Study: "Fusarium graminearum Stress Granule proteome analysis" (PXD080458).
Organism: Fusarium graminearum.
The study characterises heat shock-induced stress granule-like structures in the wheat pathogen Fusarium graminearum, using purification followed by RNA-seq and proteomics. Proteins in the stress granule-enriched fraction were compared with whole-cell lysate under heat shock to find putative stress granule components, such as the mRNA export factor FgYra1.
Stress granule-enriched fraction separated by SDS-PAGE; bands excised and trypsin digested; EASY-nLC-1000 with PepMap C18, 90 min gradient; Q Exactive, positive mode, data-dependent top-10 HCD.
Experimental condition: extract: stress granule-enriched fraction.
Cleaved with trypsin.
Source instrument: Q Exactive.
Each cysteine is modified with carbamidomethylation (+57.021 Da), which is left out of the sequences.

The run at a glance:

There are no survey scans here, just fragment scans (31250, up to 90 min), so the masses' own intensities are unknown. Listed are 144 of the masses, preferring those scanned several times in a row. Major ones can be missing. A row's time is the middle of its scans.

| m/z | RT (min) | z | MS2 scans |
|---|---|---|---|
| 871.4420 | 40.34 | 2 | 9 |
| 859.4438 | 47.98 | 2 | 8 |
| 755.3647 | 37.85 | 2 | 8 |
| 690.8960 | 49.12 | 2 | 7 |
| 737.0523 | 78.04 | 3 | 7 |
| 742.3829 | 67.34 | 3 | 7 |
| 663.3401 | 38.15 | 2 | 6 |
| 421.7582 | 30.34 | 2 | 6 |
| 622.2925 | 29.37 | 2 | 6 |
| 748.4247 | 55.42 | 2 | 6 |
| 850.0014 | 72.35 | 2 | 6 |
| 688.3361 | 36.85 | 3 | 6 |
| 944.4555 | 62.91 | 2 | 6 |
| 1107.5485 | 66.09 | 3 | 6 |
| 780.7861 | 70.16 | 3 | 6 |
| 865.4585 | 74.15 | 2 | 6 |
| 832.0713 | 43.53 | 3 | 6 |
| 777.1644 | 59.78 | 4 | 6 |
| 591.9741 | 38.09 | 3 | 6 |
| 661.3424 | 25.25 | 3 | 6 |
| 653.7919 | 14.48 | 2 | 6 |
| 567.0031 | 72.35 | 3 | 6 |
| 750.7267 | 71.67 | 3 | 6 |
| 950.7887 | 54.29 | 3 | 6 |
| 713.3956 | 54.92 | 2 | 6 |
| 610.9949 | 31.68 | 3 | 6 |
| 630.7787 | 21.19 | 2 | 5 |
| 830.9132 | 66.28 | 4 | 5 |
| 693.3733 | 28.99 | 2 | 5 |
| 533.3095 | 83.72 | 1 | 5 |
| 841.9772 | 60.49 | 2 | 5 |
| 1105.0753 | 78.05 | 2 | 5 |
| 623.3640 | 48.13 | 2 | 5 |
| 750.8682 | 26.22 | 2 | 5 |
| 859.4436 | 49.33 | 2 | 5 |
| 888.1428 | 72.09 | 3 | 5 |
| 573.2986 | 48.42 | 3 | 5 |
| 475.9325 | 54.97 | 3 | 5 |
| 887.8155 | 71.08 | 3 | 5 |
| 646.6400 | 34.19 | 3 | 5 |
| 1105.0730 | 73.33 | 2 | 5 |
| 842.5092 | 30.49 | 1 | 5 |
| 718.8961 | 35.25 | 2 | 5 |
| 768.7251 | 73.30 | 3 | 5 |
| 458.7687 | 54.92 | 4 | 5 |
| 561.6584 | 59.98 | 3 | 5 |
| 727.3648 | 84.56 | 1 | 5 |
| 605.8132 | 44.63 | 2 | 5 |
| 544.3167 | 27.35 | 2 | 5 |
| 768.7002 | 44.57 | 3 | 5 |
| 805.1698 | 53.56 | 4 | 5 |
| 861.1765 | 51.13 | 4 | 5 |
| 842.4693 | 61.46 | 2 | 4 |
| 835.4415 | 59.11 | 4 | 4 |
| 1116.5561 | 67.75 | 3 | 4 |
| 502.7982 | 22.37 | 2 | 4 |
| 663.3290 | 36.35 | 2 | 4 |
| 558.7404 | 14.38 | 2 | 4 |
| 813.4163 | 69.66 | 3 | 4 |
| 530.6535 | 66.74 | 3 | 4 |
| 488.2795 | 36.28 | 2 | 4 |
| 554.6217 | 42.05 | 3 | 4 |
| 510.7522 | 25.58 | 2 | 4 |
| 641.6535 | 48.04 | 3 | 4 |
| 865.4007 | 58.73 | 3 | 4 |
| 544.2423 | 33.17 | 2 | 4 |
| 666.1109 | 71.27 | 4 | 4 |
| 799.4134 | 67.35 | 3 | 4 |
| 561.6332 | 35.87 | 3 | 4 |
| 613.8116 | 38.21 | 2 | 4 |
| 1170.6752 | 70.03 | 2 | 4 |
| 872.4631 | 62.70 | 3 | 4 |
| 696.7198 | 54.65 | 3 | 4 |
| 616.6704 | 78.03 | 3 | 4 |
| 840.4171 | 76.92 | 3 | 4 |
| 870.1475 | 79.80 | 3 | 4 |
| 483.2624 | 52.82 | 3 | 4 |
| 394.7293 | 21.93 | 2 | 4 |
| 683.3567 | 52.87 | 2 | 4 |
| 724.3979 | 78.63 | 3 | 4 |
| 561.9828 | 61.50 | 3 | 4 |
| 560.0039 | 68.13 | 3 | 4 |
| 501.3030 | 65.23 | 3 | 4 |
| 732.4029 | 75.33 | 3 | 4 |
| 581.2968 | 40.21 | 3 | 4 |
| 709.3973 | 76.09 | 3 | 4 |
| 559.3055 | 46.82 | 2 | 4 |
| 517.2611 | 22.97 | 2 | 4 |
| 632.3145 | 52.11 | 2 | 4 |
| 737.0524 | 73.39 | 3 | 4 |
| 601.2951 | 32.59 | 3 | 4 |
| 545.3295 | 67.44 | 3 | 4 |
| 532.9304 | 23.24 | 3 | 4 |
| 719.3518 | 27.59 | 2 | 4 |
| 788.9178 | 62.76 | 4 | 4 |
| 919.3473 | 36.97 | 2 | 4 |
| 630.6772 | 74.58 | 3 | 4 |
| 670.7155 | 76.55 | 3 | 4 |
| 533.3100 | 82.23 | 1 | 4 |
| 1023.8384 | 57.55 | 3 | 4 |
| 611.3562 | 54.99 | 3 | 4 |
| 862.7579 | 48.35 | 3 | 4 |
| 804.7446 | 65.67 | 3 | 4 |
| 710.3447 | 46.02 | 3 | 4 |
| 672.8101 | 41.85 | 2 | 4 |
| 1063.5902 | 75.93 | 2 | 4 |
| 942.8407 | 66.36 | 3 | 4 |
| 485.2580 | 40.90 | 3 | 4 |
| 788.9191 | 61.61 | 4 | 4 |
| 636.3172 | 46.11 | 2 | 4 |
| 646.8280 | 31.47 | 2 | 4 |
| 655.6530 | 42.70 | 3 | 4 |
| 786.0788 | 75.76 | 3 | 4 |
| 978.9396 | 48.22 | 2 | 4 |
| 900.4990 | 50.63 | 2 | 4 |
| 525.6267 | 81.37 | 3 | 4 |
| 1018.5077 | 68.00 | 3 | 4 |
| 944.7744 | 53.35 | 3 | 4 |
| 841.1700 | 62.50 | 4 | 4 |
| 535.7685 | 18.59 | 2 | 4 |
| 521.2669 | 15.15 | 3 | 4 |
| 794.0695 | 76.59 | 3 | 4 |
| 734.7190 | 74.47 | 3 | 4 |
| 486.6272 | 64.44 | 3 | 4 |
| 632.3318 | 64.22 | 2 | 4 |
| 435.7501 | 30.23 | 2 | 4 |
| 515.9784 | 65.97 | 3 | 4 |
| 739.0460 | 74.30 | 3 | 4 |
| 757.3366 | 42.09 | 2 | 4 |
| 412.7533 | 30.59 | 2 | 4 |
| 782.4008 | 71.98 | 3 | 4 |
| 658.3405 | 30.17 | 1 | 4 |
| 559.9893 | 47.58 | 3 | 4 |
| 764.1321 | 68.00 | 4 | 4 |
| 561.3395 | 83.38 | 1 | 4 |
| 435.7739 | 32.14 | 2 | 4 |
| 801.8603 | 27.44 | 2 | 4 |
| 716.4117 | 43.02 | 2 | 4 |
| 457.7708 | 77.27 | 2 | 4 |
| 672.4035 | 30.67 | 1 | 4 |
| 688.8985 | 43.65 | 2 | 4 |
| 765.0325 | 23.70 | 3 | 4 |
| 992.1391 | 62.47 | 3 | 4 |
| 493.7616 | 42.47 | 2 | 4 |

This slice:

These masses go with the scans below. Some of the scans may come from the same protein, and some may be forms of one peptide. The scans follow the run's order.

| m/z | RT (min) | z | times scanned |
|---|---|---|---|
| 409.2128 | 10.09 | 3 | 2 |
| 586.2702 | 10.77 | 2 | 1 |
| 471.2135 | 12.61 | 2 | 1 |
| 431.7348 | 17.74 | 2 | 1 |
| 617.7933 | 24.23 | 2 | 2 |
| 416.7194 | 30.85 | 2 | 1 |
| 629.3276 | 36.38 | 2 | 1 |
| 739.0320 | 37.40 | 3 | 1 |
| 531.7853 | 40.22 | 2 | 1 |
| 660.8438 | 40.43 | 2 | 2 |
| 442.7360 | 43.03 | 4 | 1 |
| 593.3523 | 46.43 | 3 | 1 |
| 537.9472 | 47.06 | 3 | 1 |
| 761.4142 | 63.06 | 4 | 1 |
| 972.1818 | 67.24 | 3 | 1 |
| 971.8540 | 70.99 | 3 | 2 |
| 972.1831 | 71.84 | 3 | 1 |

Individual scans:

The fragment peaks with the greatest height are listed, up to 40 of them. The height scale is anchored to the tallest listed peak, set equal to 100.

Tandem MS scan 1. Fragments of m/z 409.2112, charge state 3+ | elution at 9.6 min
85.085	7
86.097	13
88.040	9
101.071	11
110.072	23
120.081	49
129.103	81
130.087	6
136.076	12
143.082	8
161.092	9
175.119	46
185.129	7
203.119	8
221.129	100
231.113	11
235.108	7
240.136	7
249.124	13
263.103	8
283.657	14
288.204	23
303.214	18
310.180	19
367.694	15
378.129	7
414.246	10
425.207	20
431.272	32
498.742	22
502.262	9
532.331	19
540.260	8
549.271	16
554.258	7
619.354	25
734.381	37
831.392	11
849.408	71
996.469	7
Possible identities:
#1 KTFDDSTQKR (secure)
From: J domain-containing protein (FUG_LOCUS89396, A0A2H3HA84, Gibberella zeae)
Fragment ions:
221.13 → TF-CO internal
849.41 → y7
120.08 → immonium F
175.12 → y1
734.38 → y6
431.27 → y3
619.35 → y5
498.74 → y8(2+)
425.21 → y7(2+)
310.18 → y5(2+)
303.21 → y2
549.27 → y9(2+)
367.69 → y6(2+)
249.12 → TF internal
231.11 → TF-H2O internal
101.07 → immonium Q
831.39 → y7-H2O
414.25 → y3-NH3
88.04 → immonium D
540.26 → y9-H2O(2+)
263.10 → FD internal
996.47 → y8
235.11 → FD-CO internal
378.13 → FDD internal

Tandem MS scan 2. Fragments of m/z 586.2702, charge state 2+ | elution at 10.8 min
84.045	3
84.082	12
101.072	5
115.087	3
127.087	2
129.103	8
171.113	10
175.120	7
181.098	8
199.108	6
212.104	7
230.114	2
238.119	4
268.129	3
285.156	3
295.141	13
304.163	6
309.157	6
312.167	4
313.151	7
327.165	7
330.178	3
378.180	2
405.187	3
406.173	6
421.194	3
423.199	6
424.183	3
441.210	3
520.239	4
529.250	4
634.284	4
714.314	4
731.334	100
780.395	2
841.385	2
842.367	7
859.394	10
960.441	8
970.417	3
Possible identities:
#1 GGPTQPNSEER (secure)
From: J domain-containing protein (FUG_LOCUS89396, A0A2H3HA84, Gibberella zeae)
Fragment ions:
731.33 → y6
295.14 → b4-H2O
859.39 → y7
171.11 → PT-CO internal
960.44 → y8
181.10 → PT-H2O internal
842.37 → y7-NH3
212.10 → b3
327.17 → PTQ internal
175.12 → y1
313.15 → b4
199.11 → PT internal
304.16 → y2
423.20 → b5-H2O
309.16 → PTQ-H2O internal
101.07 → immonium Q
529.25 → y9(2+)
634.28 → y5
714.31 → y6-NH3
520.24 → y4
421.19 → y7-H2O(2+)
424.18 → b5-NH3
441.21 → b5
285.16 → a4
84.05 → immonium E-H2O
841.39 → y7-H2O
230.11 → TQ internal

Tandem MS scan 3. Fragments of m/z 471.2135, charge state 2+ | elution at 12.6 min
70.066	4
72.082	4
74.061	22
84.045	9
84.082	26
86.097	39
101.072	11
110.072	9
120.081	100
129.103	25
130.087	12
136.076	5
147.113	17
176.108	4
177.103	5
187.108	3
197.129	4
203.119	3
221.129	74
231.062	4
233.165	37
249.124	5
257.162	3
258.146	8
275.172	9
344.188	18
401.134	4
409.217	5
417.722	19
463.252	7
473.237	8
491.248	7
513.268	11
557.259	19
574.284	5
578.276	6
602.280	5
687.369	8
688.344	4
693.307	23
Possible identities:
#1 TFDDSTQK (secure)
From: J domain-containing protein (FUG_LOCUS89396, A0A2H3HA84, Gibberella zeae)
Fragment ions:
120.08 → immonium F
221.13 → a2
84.08 → immonium K-NH3
129.10 → y1-H2O
693.31 → y6
74.06 → a1
147.11 → y1
130.09 → y1-NH3
101.07 → immonium Q
84.05 → immonium Q-NH3
275.17 → y2
258.15 → y2-NH3
463.25 → y4
578.28 → y5
249.12 → b2
231.06 → DD internal
257.16 → y2-H2O

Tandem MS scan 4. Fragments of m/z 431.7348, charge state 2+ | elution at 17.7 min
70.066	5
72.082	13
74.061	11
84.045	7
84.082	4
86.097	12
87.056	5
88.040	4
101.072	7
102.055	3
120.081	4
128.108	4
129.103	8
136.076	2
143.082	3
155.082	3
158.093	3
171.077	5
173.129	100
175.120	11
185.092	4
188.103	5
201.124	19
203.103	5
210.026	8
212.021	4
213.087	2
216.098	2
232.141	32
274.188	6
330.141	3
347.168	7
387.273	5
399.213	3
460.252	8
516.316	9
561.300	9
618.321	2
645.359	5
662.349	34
Possible identities:
#1 TVTTIDGR (secure)
From: J domain-containing protein (FUG_LOCUS89396, A0A2H3HA84, Gibberella zeae)
Fragment ions:
173.13 → a2
662.35 → y6
232.14 → y2
201.12 → b2
72.08 → immonium V
86.10 → immonium L/I
74.06 → a1
175.12 → y1
561.30 → y5
460.25 → y4
347.17 → y3
203.10 → TT internal
88.04 → immonium D
185.09 → TT-H2O internal
158.09 → y1-NH3
330.14 → y3-NH3

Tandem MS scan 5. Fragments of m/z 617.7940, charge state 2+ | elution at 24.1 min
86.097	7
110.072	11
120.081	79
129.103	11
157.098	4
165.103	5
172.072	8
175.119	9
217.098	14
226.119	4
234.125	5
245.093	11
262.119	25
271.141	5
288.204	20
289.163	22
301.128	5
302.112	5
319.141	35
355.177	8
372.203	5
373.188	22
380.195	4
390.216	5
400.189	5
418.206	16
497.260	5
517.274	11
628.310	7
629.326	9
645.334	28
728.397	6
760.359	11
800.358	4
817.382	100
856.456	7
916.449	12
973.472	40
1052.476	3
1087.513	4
Possible identities:
#1 FNGVGDQVEGGR (secure)
From: J domain-containing protein (FUG_LOCUS89396, A0A2H3HA84, Gibberella zeae)
Fragment ions:
817.38 → b8
120.08 → immonium F
973.47 → y10
319.14 → b3
645.33 → y6
262.12 → b2
289.16 → y3
418.21 → b4
916.45 → y9
760.36 → y7
517.27 → y5
129.10 → GV-CO internal
245.09 → b2-NH3
175.12 → y1
172.07 → NG internal
628.31 → y6-NH3
271.14 → NGV internal
301.13 → b3-H2O
234.13 → a2
390.22 → a4
302.11 → b3-NH3
1087.51 → y11
800.36 → b8-NH3
157.10 → GV internal
Further peaks fit a co-eluting peptide: ELHQVPEDIR/2 at m/z 618.32, with y2 288.20, b3 380.20, y5 629.33, y6 728.40, y7 856.46

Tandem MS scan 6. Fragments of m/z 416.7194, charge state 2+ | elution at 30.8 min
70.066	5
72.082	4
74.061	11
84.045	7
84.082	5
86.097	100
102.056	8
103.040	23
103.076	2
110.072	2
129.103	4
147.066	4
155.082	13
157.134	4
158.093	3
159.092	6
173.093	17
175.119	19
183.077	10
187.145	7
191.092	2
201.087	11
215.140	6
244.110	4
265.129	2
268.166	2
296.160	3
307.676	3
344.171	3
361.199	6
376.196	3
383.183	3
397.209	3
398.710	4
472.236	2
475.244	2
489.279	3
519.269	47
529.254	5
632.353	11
Possible identities:
#1 EALTGWR (secure)
From: J domain-containing protein (FUG_LOCUS89396, A0A2H3HA84, Gibberella zeae)
Fragment ions:
86.10 → immonium L/I
519.27 → y4
175.12 → y1
173.09 → a2
74.06 → immonium T
201.09 → b2
632.35 → y5
183.08 → b2-H2O
102.06 → a1
187.15 → LT-CO internal
84.05 → immonium E-H2O
361.20 → y2
159.09 → immonium W
215.14 → LT internal
244.11 → GW internal
397.21 → b4-H2O
158.09 → y1-NH3
344.17 → y2-NH3
307.68 → y5-H2O(2+)
296.16 → b3-H2O
472.24 → b5

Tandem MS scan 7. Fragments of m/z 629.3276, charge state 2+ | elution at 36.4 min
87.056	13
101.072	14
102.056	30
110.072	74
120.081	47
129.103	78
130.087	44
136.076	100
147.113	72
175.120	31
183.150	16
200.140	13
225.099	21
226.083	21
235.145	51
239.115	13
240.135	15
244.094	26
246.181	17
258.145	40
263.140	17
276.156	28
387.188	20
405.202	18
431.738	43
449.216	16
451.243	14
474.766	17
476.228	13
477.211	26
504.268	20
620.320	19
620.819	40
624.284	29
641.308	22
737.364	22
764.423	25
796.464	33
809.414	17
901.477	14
Possible identities:
#1 QDLHFIVEEK (secure)
From: J domain-containing protein (FUG_LOCUS89396, A0A2H3HA84, Gibberella zeae)
Fragment ions:
129.10 → y1-H2O
110.07 → immonium H
147.11 → y1
120.08 → immonium F
130.09 → y1-NH3
258.15 → y2-H2O
620.82 → precursor-NH3(2+)
102.06 → immonium E
624.28 → b5-NH3
276.16 → y2
477.21 → b4-NH3
244.09 → b2
764.42 → y6
737.36 → b6-NH3
641.31 → b5
226.08 → b2-H2O
504.27 → y4
387.19 → y3-H2O
620.32 → precursor-H2O(2+)
405.20 → y3
101.07 → a1
901.48 → y7
451.24 → y7(2+)
476.23 → b4-H2O

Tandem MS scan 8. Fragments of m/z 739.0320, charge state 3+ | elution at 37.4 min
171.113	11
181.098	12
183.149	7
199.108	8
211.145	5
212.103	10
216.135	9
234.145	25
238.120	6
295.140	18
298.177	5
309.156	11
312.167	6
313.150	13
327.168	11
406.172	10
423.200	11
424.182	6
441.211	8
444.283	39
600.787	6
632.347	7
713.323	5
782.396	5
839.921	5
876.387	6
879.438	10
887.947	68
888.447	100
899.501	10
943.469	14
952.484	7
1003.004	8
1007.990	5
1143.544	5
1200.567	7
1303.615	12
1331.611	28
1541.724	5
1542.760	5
Against scan 2, this peptide measures about 1043.55 Da heavier. The peaks in common include scan 2's b3, b4 and b5.
Possible identities:
#1 GGPTQPNSEERYPGLGMPISK (probable)
From: J domain-containing protein (FUG_LOCUS89396, A0A2H3HA84, Gibberella zeae)
Fragment ions:
888.45 → y16(2+) iso1
887.95 → y16(2+)
444.28 → y4
234.15 → y2
295.14 → b4-H2O
943.47 → y17-NH3(2+)
313.15 → b4
181.10 → PT-H2O internal
171.11 → GL internal
423.20 → b5-H2O
327.17 → PTQ internal
309.16 → PTQ-H2O internal
212.10 → b3
879.44 → y16-NH3(2+)
899.50 → y9
216.14 → y2-H2O
199.11 → PT internal
441.21 → b5
632.35 → y6
183.15 → PI-CO internal
424.18 → b5-NH3
298.18 → PIS internal
713.32 → PNSEER internal
211.15 → PI internal
782.40 → y14(2+)

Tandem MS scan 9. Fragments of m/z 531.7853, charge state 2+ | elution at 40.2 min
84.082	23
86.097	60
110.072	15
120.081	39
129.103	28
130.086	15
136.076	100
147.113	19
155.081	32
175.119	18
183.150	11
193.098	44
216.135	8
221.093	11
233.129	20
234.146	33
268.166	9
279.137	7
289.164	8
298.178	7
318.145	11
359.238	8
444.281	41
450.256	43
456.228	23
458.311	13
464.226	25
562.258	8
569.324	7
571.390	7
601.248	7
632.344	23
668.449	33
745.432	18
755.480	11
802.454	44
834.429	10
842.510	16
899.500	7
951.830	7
Against scan 8, this peptide measures about 1152.52 Da lighter. Shared peaks include that scan's y2, y4, y6 and y9.
Possible identities:
#1 YPGLGMPISK (secure)
From: J domain-containing protein (FUG_LOCUS89396, A0A2H3HA84, Gibberella zeae)
Fragment ions:
136.08 → immonium Y
86.10 → immonium L/I
802.45 → y8
450.26 → y9(2+)
444.28 → y4
234.15 → y2
155.08 → PG internal
129.10 → y1-H2O
632.34 → y6
84.08 → immonium K-NH3
456.23 → PGLGM internal
233.13 → a2
147.11 → y1
745.43 → y7
130.09 → y1-NH3
318.15 → b3
268.17 → PGL internal
216.14 → y2-H2O
298.18 → PIS internal
899.50 → y9
Further peaks fit a co-eluting peptide: GYSSPIVALR/2 at m/z 531.80, with y1 175.12, b2 221.09, y3 359.24, y4 458.31, y5 571.39, y6 668.45, y7 755.48, y8 842.51

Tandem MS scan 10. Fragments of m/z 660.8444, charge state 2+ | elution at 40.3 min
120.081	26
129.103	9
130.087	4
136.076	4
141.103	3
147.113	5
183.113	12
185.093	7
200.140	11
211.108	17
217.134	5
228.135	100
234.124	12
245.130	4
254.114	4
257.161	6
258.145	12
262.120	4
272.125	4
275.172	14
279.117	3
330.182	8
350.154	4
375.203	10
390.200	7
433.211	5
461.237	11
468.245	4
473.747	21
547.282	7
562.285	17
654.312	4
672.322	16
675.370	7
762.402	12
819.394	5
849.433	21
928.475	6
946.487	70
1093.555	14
Possible identities:
#1 INFPSSLTADQK (secure)
From: J domain-containing protein (FUG_LOCUS89396, A0A2H3HA84, Gibberella zeae)
Fragment ions:
228.14 → b2
946.49 → y9
120.08 → immonium F
473.75 → y9(2+)
849.43 → y8
211.11 → b2-NH3
562.29 → y5
1093.56 → y10
275.17 → y2
234.12 → NF-CO internal
762.40 → y7
258.15 → y2-NH3
200.14 → a2
461.24 → y4
375.20 → b3
129.10 → y1-H2O
390.20 → y3
675.37 → y6
185.09 → PS internal
547.28 → y10(2+)
928.48 → y9-H2O
257.16 → y2-H2O
147.11 → y1
217.13 → FP-CO internal
130.09 → y1-NH3
254.11 → PSS-H2O internal
272.13 → PSS internal
262.12 → NF internal
245.13 → FP internal

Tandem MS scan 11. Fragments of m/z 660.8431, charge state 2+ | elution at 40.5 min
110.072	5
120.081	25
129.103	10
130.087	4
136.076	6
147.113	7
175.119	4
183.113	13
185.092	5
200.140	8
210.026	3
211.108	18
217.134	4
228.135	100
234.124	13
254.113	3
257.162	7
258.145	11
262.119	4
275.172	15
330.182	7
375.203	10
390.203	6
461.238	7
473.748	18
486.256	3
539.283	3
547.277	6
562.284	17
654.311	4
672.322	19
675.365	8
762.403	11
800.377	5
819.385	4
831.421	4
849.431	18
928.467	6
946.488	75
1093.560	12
The same precursor as scan 10 and at about the same time. Shared peaks include scan 10's y5, y6, y7, y8, y9, y9(2+), y10 and y10(2+).
Possible identities:
#1 INFPSSLTADQK (secure)
From: J domain-containing protein (FUG_LOCUS89396, A0A2H3HA84, Gibberella zeae)
Fragment ions:
228.14 → b2
946.49 → y9
120.08 → immonium F
849.43 → y8
473.75 → y9(2+)
211.11 → b2-NH3
562.28 → y5
275.17 → y2
234.12 → NF-CO internal
1093.56 → y10
258.15 → y2-NH3
762.40 → y7
129.10 → y1-H2O
375.20 → b3
200.14 → a2
675.37 → y6
461.24 → y4
257.16 → y2-H2O
147.11 → y1
547.28 → y10(2+)
928.47 → y9-H2O
390.20 → y3
185.09 → PS internal
262.12 → NF internal
130.09 → y1-NH3
831.42 → y8-H2O
486.26 → PSSLT internal

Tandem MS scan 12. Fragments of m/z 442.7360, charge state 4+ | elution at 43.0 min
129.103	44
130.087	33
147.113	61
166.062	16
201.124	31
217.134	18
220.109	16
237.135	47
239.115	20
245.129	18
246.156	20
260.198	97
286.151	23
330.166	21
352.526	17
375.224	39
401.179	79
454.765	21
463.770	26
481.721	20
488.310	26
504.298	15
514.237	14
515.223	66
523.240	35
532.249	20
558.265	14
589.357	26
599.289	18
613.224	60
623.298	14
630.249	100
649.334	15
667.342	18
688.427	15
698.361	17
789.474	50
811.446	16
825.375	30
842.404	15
Possible identities:
#1 REDNDLVHTVTLDLK (secure)
From: J domain-containing protein (FUG_LOCUS89396, A0A2H3HA84, Gibberella zeae)
Fragment ions:
630.25 → b5
260.20 → y2
401.18 → b3
515.22 → b4
147.11 → y1
613.22 → b5-NH3
789.47 → y7
237.14 → VH internal
129.10 → y1-H2O
375.22 → y3
130.09 → y1-NH3
201.12 → TV internal
825.38 → b7-NH3
463.77 → y8(2+)
488.31 → y4
589.36 → y5
286.15 → b2
330.17 → TLD internal
454.77 → y8-H2O(2+)
239.12 → HT internal
481.72 → b8-NH3(2+)
532.25 → b9-NH3(2+)
688.43 → y6
504.30 → y9-H2O(2+)
842.40 → b7

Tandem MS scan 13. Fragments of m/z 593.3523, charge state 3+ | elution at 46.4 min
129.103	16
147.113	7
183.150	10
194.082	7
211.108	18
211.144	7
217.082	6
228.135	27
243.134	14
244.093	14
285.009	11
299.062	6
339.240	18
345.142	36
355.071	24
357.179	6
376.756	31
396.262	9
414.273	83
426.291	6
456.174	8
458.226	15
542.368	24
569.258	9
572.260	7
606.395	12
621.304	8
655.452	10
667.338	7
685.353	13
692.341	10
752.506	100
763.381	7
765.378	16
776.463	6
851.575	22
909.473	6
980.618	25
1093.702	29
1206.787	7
Possible identities:
#1 VQTDQILEVPIKPGLK (secure)
From: J domain-containing protein (FUG_LOCUS89396, A0A2H3HA84, Gibberella zeae)
Fragment ions:
752.51 → y7
414.27 → y4
345.14 → QTD internal
376.76 → y7(2+)
1093.70 → y10
228.14 → b2
980.62 → y9
542.37 → y5
851.58 → y8
339.24 → PIK internal
211.11 → b2-NH3
129.10 → y1-H2O
458.23 → TDQI internal
243.13 → LE internal
244.09 → DQ internal
685.35 → b6
183.15 → PI-CO internal
655.45 → y6
396.26 → y4-H2O
147.11 → y1
667.34 → b6-H2O
211.14 → PI internal
1206.79 → y11
217.08 → TD internal
357.18 → DQI internal
909.47 → b8-H2O
426.29 → y8(2+)

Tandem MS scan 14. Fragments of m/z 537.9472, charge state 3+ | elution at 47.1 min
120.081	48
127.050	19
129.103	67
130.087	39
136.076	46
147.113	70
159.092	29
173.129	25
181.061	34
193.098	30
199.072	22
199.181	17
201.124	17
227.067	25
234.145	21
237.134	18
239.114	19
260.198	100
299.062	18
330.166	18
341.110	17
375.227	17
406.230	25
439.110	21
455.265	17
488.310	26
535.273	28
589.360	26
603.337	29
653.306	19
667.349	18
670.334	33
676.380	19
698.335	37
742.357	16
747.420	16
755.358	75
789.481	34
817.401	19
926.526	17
Relative to scan 12, this peptide measures about 156.10 Da lighter. Recurring here: scan 12's y1, y2, y3, y4, y5 and y7.
Possible identities:
#1 EDNDLVHTVTLDLK (secure)
From: J domain-containing protein (FUG_LOCUS89396, A0A2H3HA84, Gibberella zeae)
Fragment ions:
260.20 → y2
147.11 → y1
129.10 → y1-H2O
130.09 → y1-NH3
789.48 → y7
589.36 → y5
488.31 → y4
227.07 → b2-H2O
330.17 → TLD internal
926.53 → y8
375.23 → y3
341.11 → b3-H2O
455.27 → y8-NH3(2+)
Further peaks fit a co-eluting peptide: QQWIDALGYETASK/3 at m/z 537.27, with y2 234.15, y4 406.23, y5 535.27, y6 698.34, b6 742.36, y7 755.36

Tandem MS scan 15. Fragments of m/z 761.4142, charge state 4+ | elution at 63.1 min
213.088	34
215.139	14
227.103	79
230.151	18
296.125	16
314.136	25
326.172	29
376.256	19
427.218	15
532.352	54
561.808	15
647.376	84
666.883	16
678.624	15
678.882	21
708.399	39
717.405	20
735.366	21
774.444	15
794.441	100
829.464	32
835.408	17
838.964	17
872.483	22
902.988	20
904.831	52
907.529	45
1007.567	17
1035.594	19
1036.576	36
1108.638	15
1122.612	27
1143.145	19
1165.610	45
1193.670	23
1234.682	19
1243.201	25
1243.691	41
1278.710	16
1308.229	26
Possible identities:
#1 ETTPEVTTVERPLPLTLEELFN(+0.98)GVTKK (probable)
From: J domain-containing protein (FUG_LOCUS89396, A0A2H3HA84, Gibberella zeae)
Fragment ions:
794.44 → y7
647.38 → y6
227.10 → PE internal
532.35 → y5
1165.61 → y10
907.53 → y8
1036.58 → y9
213.09 → b2-H2O
326.17 → PEV internal
314.14 → b3-H2O
1243.20 → y22(2+)
1193.67 → y21(2+)
376.26 → y3
1234.68 → y22-NH3(2+)
1143.15 → y20(2+)
230.15 → TK internal
1278.71 → y11
427.22 → TPEV internal
215.14 → LT internal

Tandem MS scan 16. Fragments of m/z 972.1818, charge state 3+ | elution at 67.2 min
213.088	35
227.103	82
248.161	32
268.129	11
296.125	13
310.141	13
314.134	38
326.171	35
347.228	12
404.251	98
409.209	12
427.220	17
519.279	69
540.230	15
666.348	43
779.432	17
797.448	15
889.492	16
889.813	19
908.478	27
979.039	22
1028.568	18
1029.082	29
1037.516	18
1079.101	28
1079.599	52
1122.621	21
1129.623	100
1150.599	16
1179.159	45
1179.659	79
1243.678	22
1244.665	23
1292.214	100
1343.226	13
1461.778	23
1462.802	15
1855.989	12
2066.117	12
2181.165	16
Relative to scan 15, the neutral mass is about 128.10 Da lighter. Shifted by that mass: scan 15's y5 to 404.25 (y4 here), y6 to 519.28 (y5 here), y7 to 666.35 (y6 here), y8 to 779.43 (y7 here), y9 to 908.48 (y8 here).
Possible identities:
#1 ETTPEVTTVERPLPLTLEELFN(+0.98)GVTK (secure)
From: J domain-containing protein (FUG_LOCUS89396, A0A2H3HA84, Gibberella zeae)
Fragment ions:
1129.62 → y20(2+)
1292.21 → y23(2+)
404.25 → y4
227.10 → PE internal
1179.66 → y21(2+) iso1
519.28 → y5
1079.60 → y19(2+) iso1
1179.16 → y21(2+)
666.35 → y6
314.13 → b3-H2O
213.09 → b2-H2O
326.17 → PEV internal
248.16 → y2
1079.10 → y19(2+)
908.48 → y8
1461.78 → y13
1243.68 → y22(2+)
979.04 → y17(2+)
1028.57 → y18(2+)
1037.52 → y9
427.22 → TPEV internal
779.43 → y7
1150.60 → y10
540.23 → b5-H2O
347.23 → y3

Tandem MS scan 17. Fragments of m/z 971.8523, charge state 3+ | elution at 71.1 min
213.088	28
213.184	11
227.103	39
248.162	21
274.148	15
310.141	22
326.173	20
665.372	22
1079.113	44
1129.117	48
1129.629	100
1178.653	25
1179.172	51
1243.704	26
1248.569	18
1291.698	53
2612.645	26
Against scan 16, the neutral mass is about 0.99 Da lighter. Recurring here: scan 16's y2. Shifted by that mass, divided by the ion's charge: scan 16's y20(2+) to 1129.12, y21(2+) to 1178.65, y23(2+) to 1291.70.
Possible identities:
#1 ETTPEVTTVERPLPLTLEELFNGVTK (uncertain)
From: J domain-containing protein (FUG_LOCUS89396, A0A2H3HA84, Gibberella zeae), if the peptide is right
Fragment ions:
1129.63 → y20(2+) iso1
1291.70 → y23(2+)
1129.12 → y20(2+)
213.09 → b2-H2O
1178.65 → y21(2+)
248.16 → y2

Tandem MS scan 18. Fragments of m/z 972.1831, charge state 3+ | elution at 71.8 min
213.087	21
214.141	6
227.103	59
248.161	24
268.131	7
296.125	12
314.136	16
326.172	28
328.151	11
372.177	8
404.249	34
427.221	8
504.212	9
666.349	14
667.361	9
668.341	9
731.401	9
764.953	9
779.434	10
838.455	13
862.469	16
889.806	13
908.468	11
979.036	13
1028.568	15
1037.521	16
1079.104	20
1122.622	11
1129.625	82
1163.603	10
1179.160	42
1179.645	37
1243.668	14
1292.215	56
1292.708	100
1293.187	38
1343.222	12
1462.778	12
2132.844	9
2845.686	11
Same precursor as scan 16, but 5 min later. Shared peaks include scan 16's y9, y17(2+), y18(2+), y19(2+), y20(2+), y21(2+), y22(2+) and y23(2+).
Possible identities:
#1 ETTPEVTTVERPLPLTLEELFN(+0.98)GVTK (secure)
From: J domain-containing protein (FUG_LOCUS89396, A0A2H3HA84, Gibberella zeae)
Fragment ions:
1292.71 → y23(2+) iso1
1129.63 → y20(2+)
227.10 → PE internal
1292.22 → y23(2+)
1179.16 → y21(2+)
404.25 → y4
326.17 → PEV internal
248.16 → y2
213.09 → b2-H2O
1079.10 → y19(2+)
1037.52 → y9
314.14 → b3-H2O
1028.57 → y18(2+)
1243.67 → y22(2+)
666.35 → y6
979.04 → y17(2+)
908.47 → y8
328.15 → TPE internal
779.43 → y7
731.40 → y13(2+)
427.22 → TPEV internal
372.18 → LEE internal

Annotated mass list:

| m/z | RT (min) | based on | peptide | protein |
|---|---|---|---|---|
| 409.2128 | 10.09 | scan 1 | KTFDDSTQKR | J domain-containing protein (A0A2H3HA84) |
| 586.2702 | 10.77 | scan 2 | GGPTQPNSEER | J domain-containing protein (A0A2H3HA84) |
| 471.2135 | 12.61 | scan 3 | TFDDSTQK | J domain-containing protein (A0A2H3HA84) |
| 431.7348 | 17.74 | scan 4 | TVTTIDGR | J domain-containing protein (A0A2H3HA84) |
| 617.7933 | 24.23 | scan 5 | FNGVGDQVEGGR | J domain-containing protein (A0A2H3HA84) |
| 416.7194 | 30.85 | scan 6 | EALTGWR | J domain-containing protein (A0A2H3HA84) |
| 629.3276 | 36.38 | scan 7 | QDLHFIVEEK | J domain-containing protein (A0A2H3HA84) |
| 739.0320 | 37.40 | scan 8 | GGPTQPNSEERYPGLGMPISK | J domain-containing protein (A0A2H3HA84) |
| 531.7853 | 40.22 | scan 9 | YPGLGMPISK | J domain-containing protein (A0A2H3HA84) |
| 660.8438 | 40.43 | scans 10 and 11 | INFPSSLTADQK | J domain-containing protein (A0A2H3HA84) |
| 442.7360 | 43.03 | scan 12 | REDNDLVHTVTLDLK | J domain-containing protein (A0A2H3HA84) |
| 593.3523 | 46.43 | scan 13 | VQTDQILEVPIKPGLK | J domain-containing protein (A0A2H3HA84) |
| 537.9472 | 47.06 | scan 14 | EDNDLVHTVTLDLK | J domain-containing protein (A0A2H3HA84) |
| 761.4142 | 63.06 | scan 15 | ETTPEVTTVERPLPLTLEELFN(+0.98)GVTKK | J domain-containing protein (A0A2H3HA84) |
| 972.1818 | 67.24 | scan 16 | ETTPEVTTVERPLPLTLEELFN(+0.98)GVTK | J domain-containing protein (A0A2H3HA84) |
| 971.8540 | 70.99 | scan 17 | ETTPEVTTVERPLPLTLEELFNGVTK (uncertain) | J domain-containing protein (A0A2H3HA84), if the peptide is right |
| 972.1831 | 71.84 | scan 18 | ETTPEVTTVERPLPLTLEELFN(+0.98)GVTK | J domain-containing protein (A0A2H3HA84) |

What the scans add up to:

- Scans 1, 2, 3, 4, 5, 6, 7, 8, 9, 10, 11, 12, 13, 14, 15, 16 and 18: 15 peptides of J domain-containing protein (FUG_LOCUS89396, A0A2H3HA84, Gibberella zeae). These scans cover residues 186-212, 218-243, 250-271, 278-299, 301-308, 315-335 and 349-360 of its 367 residues. Scan 17 may belong here too.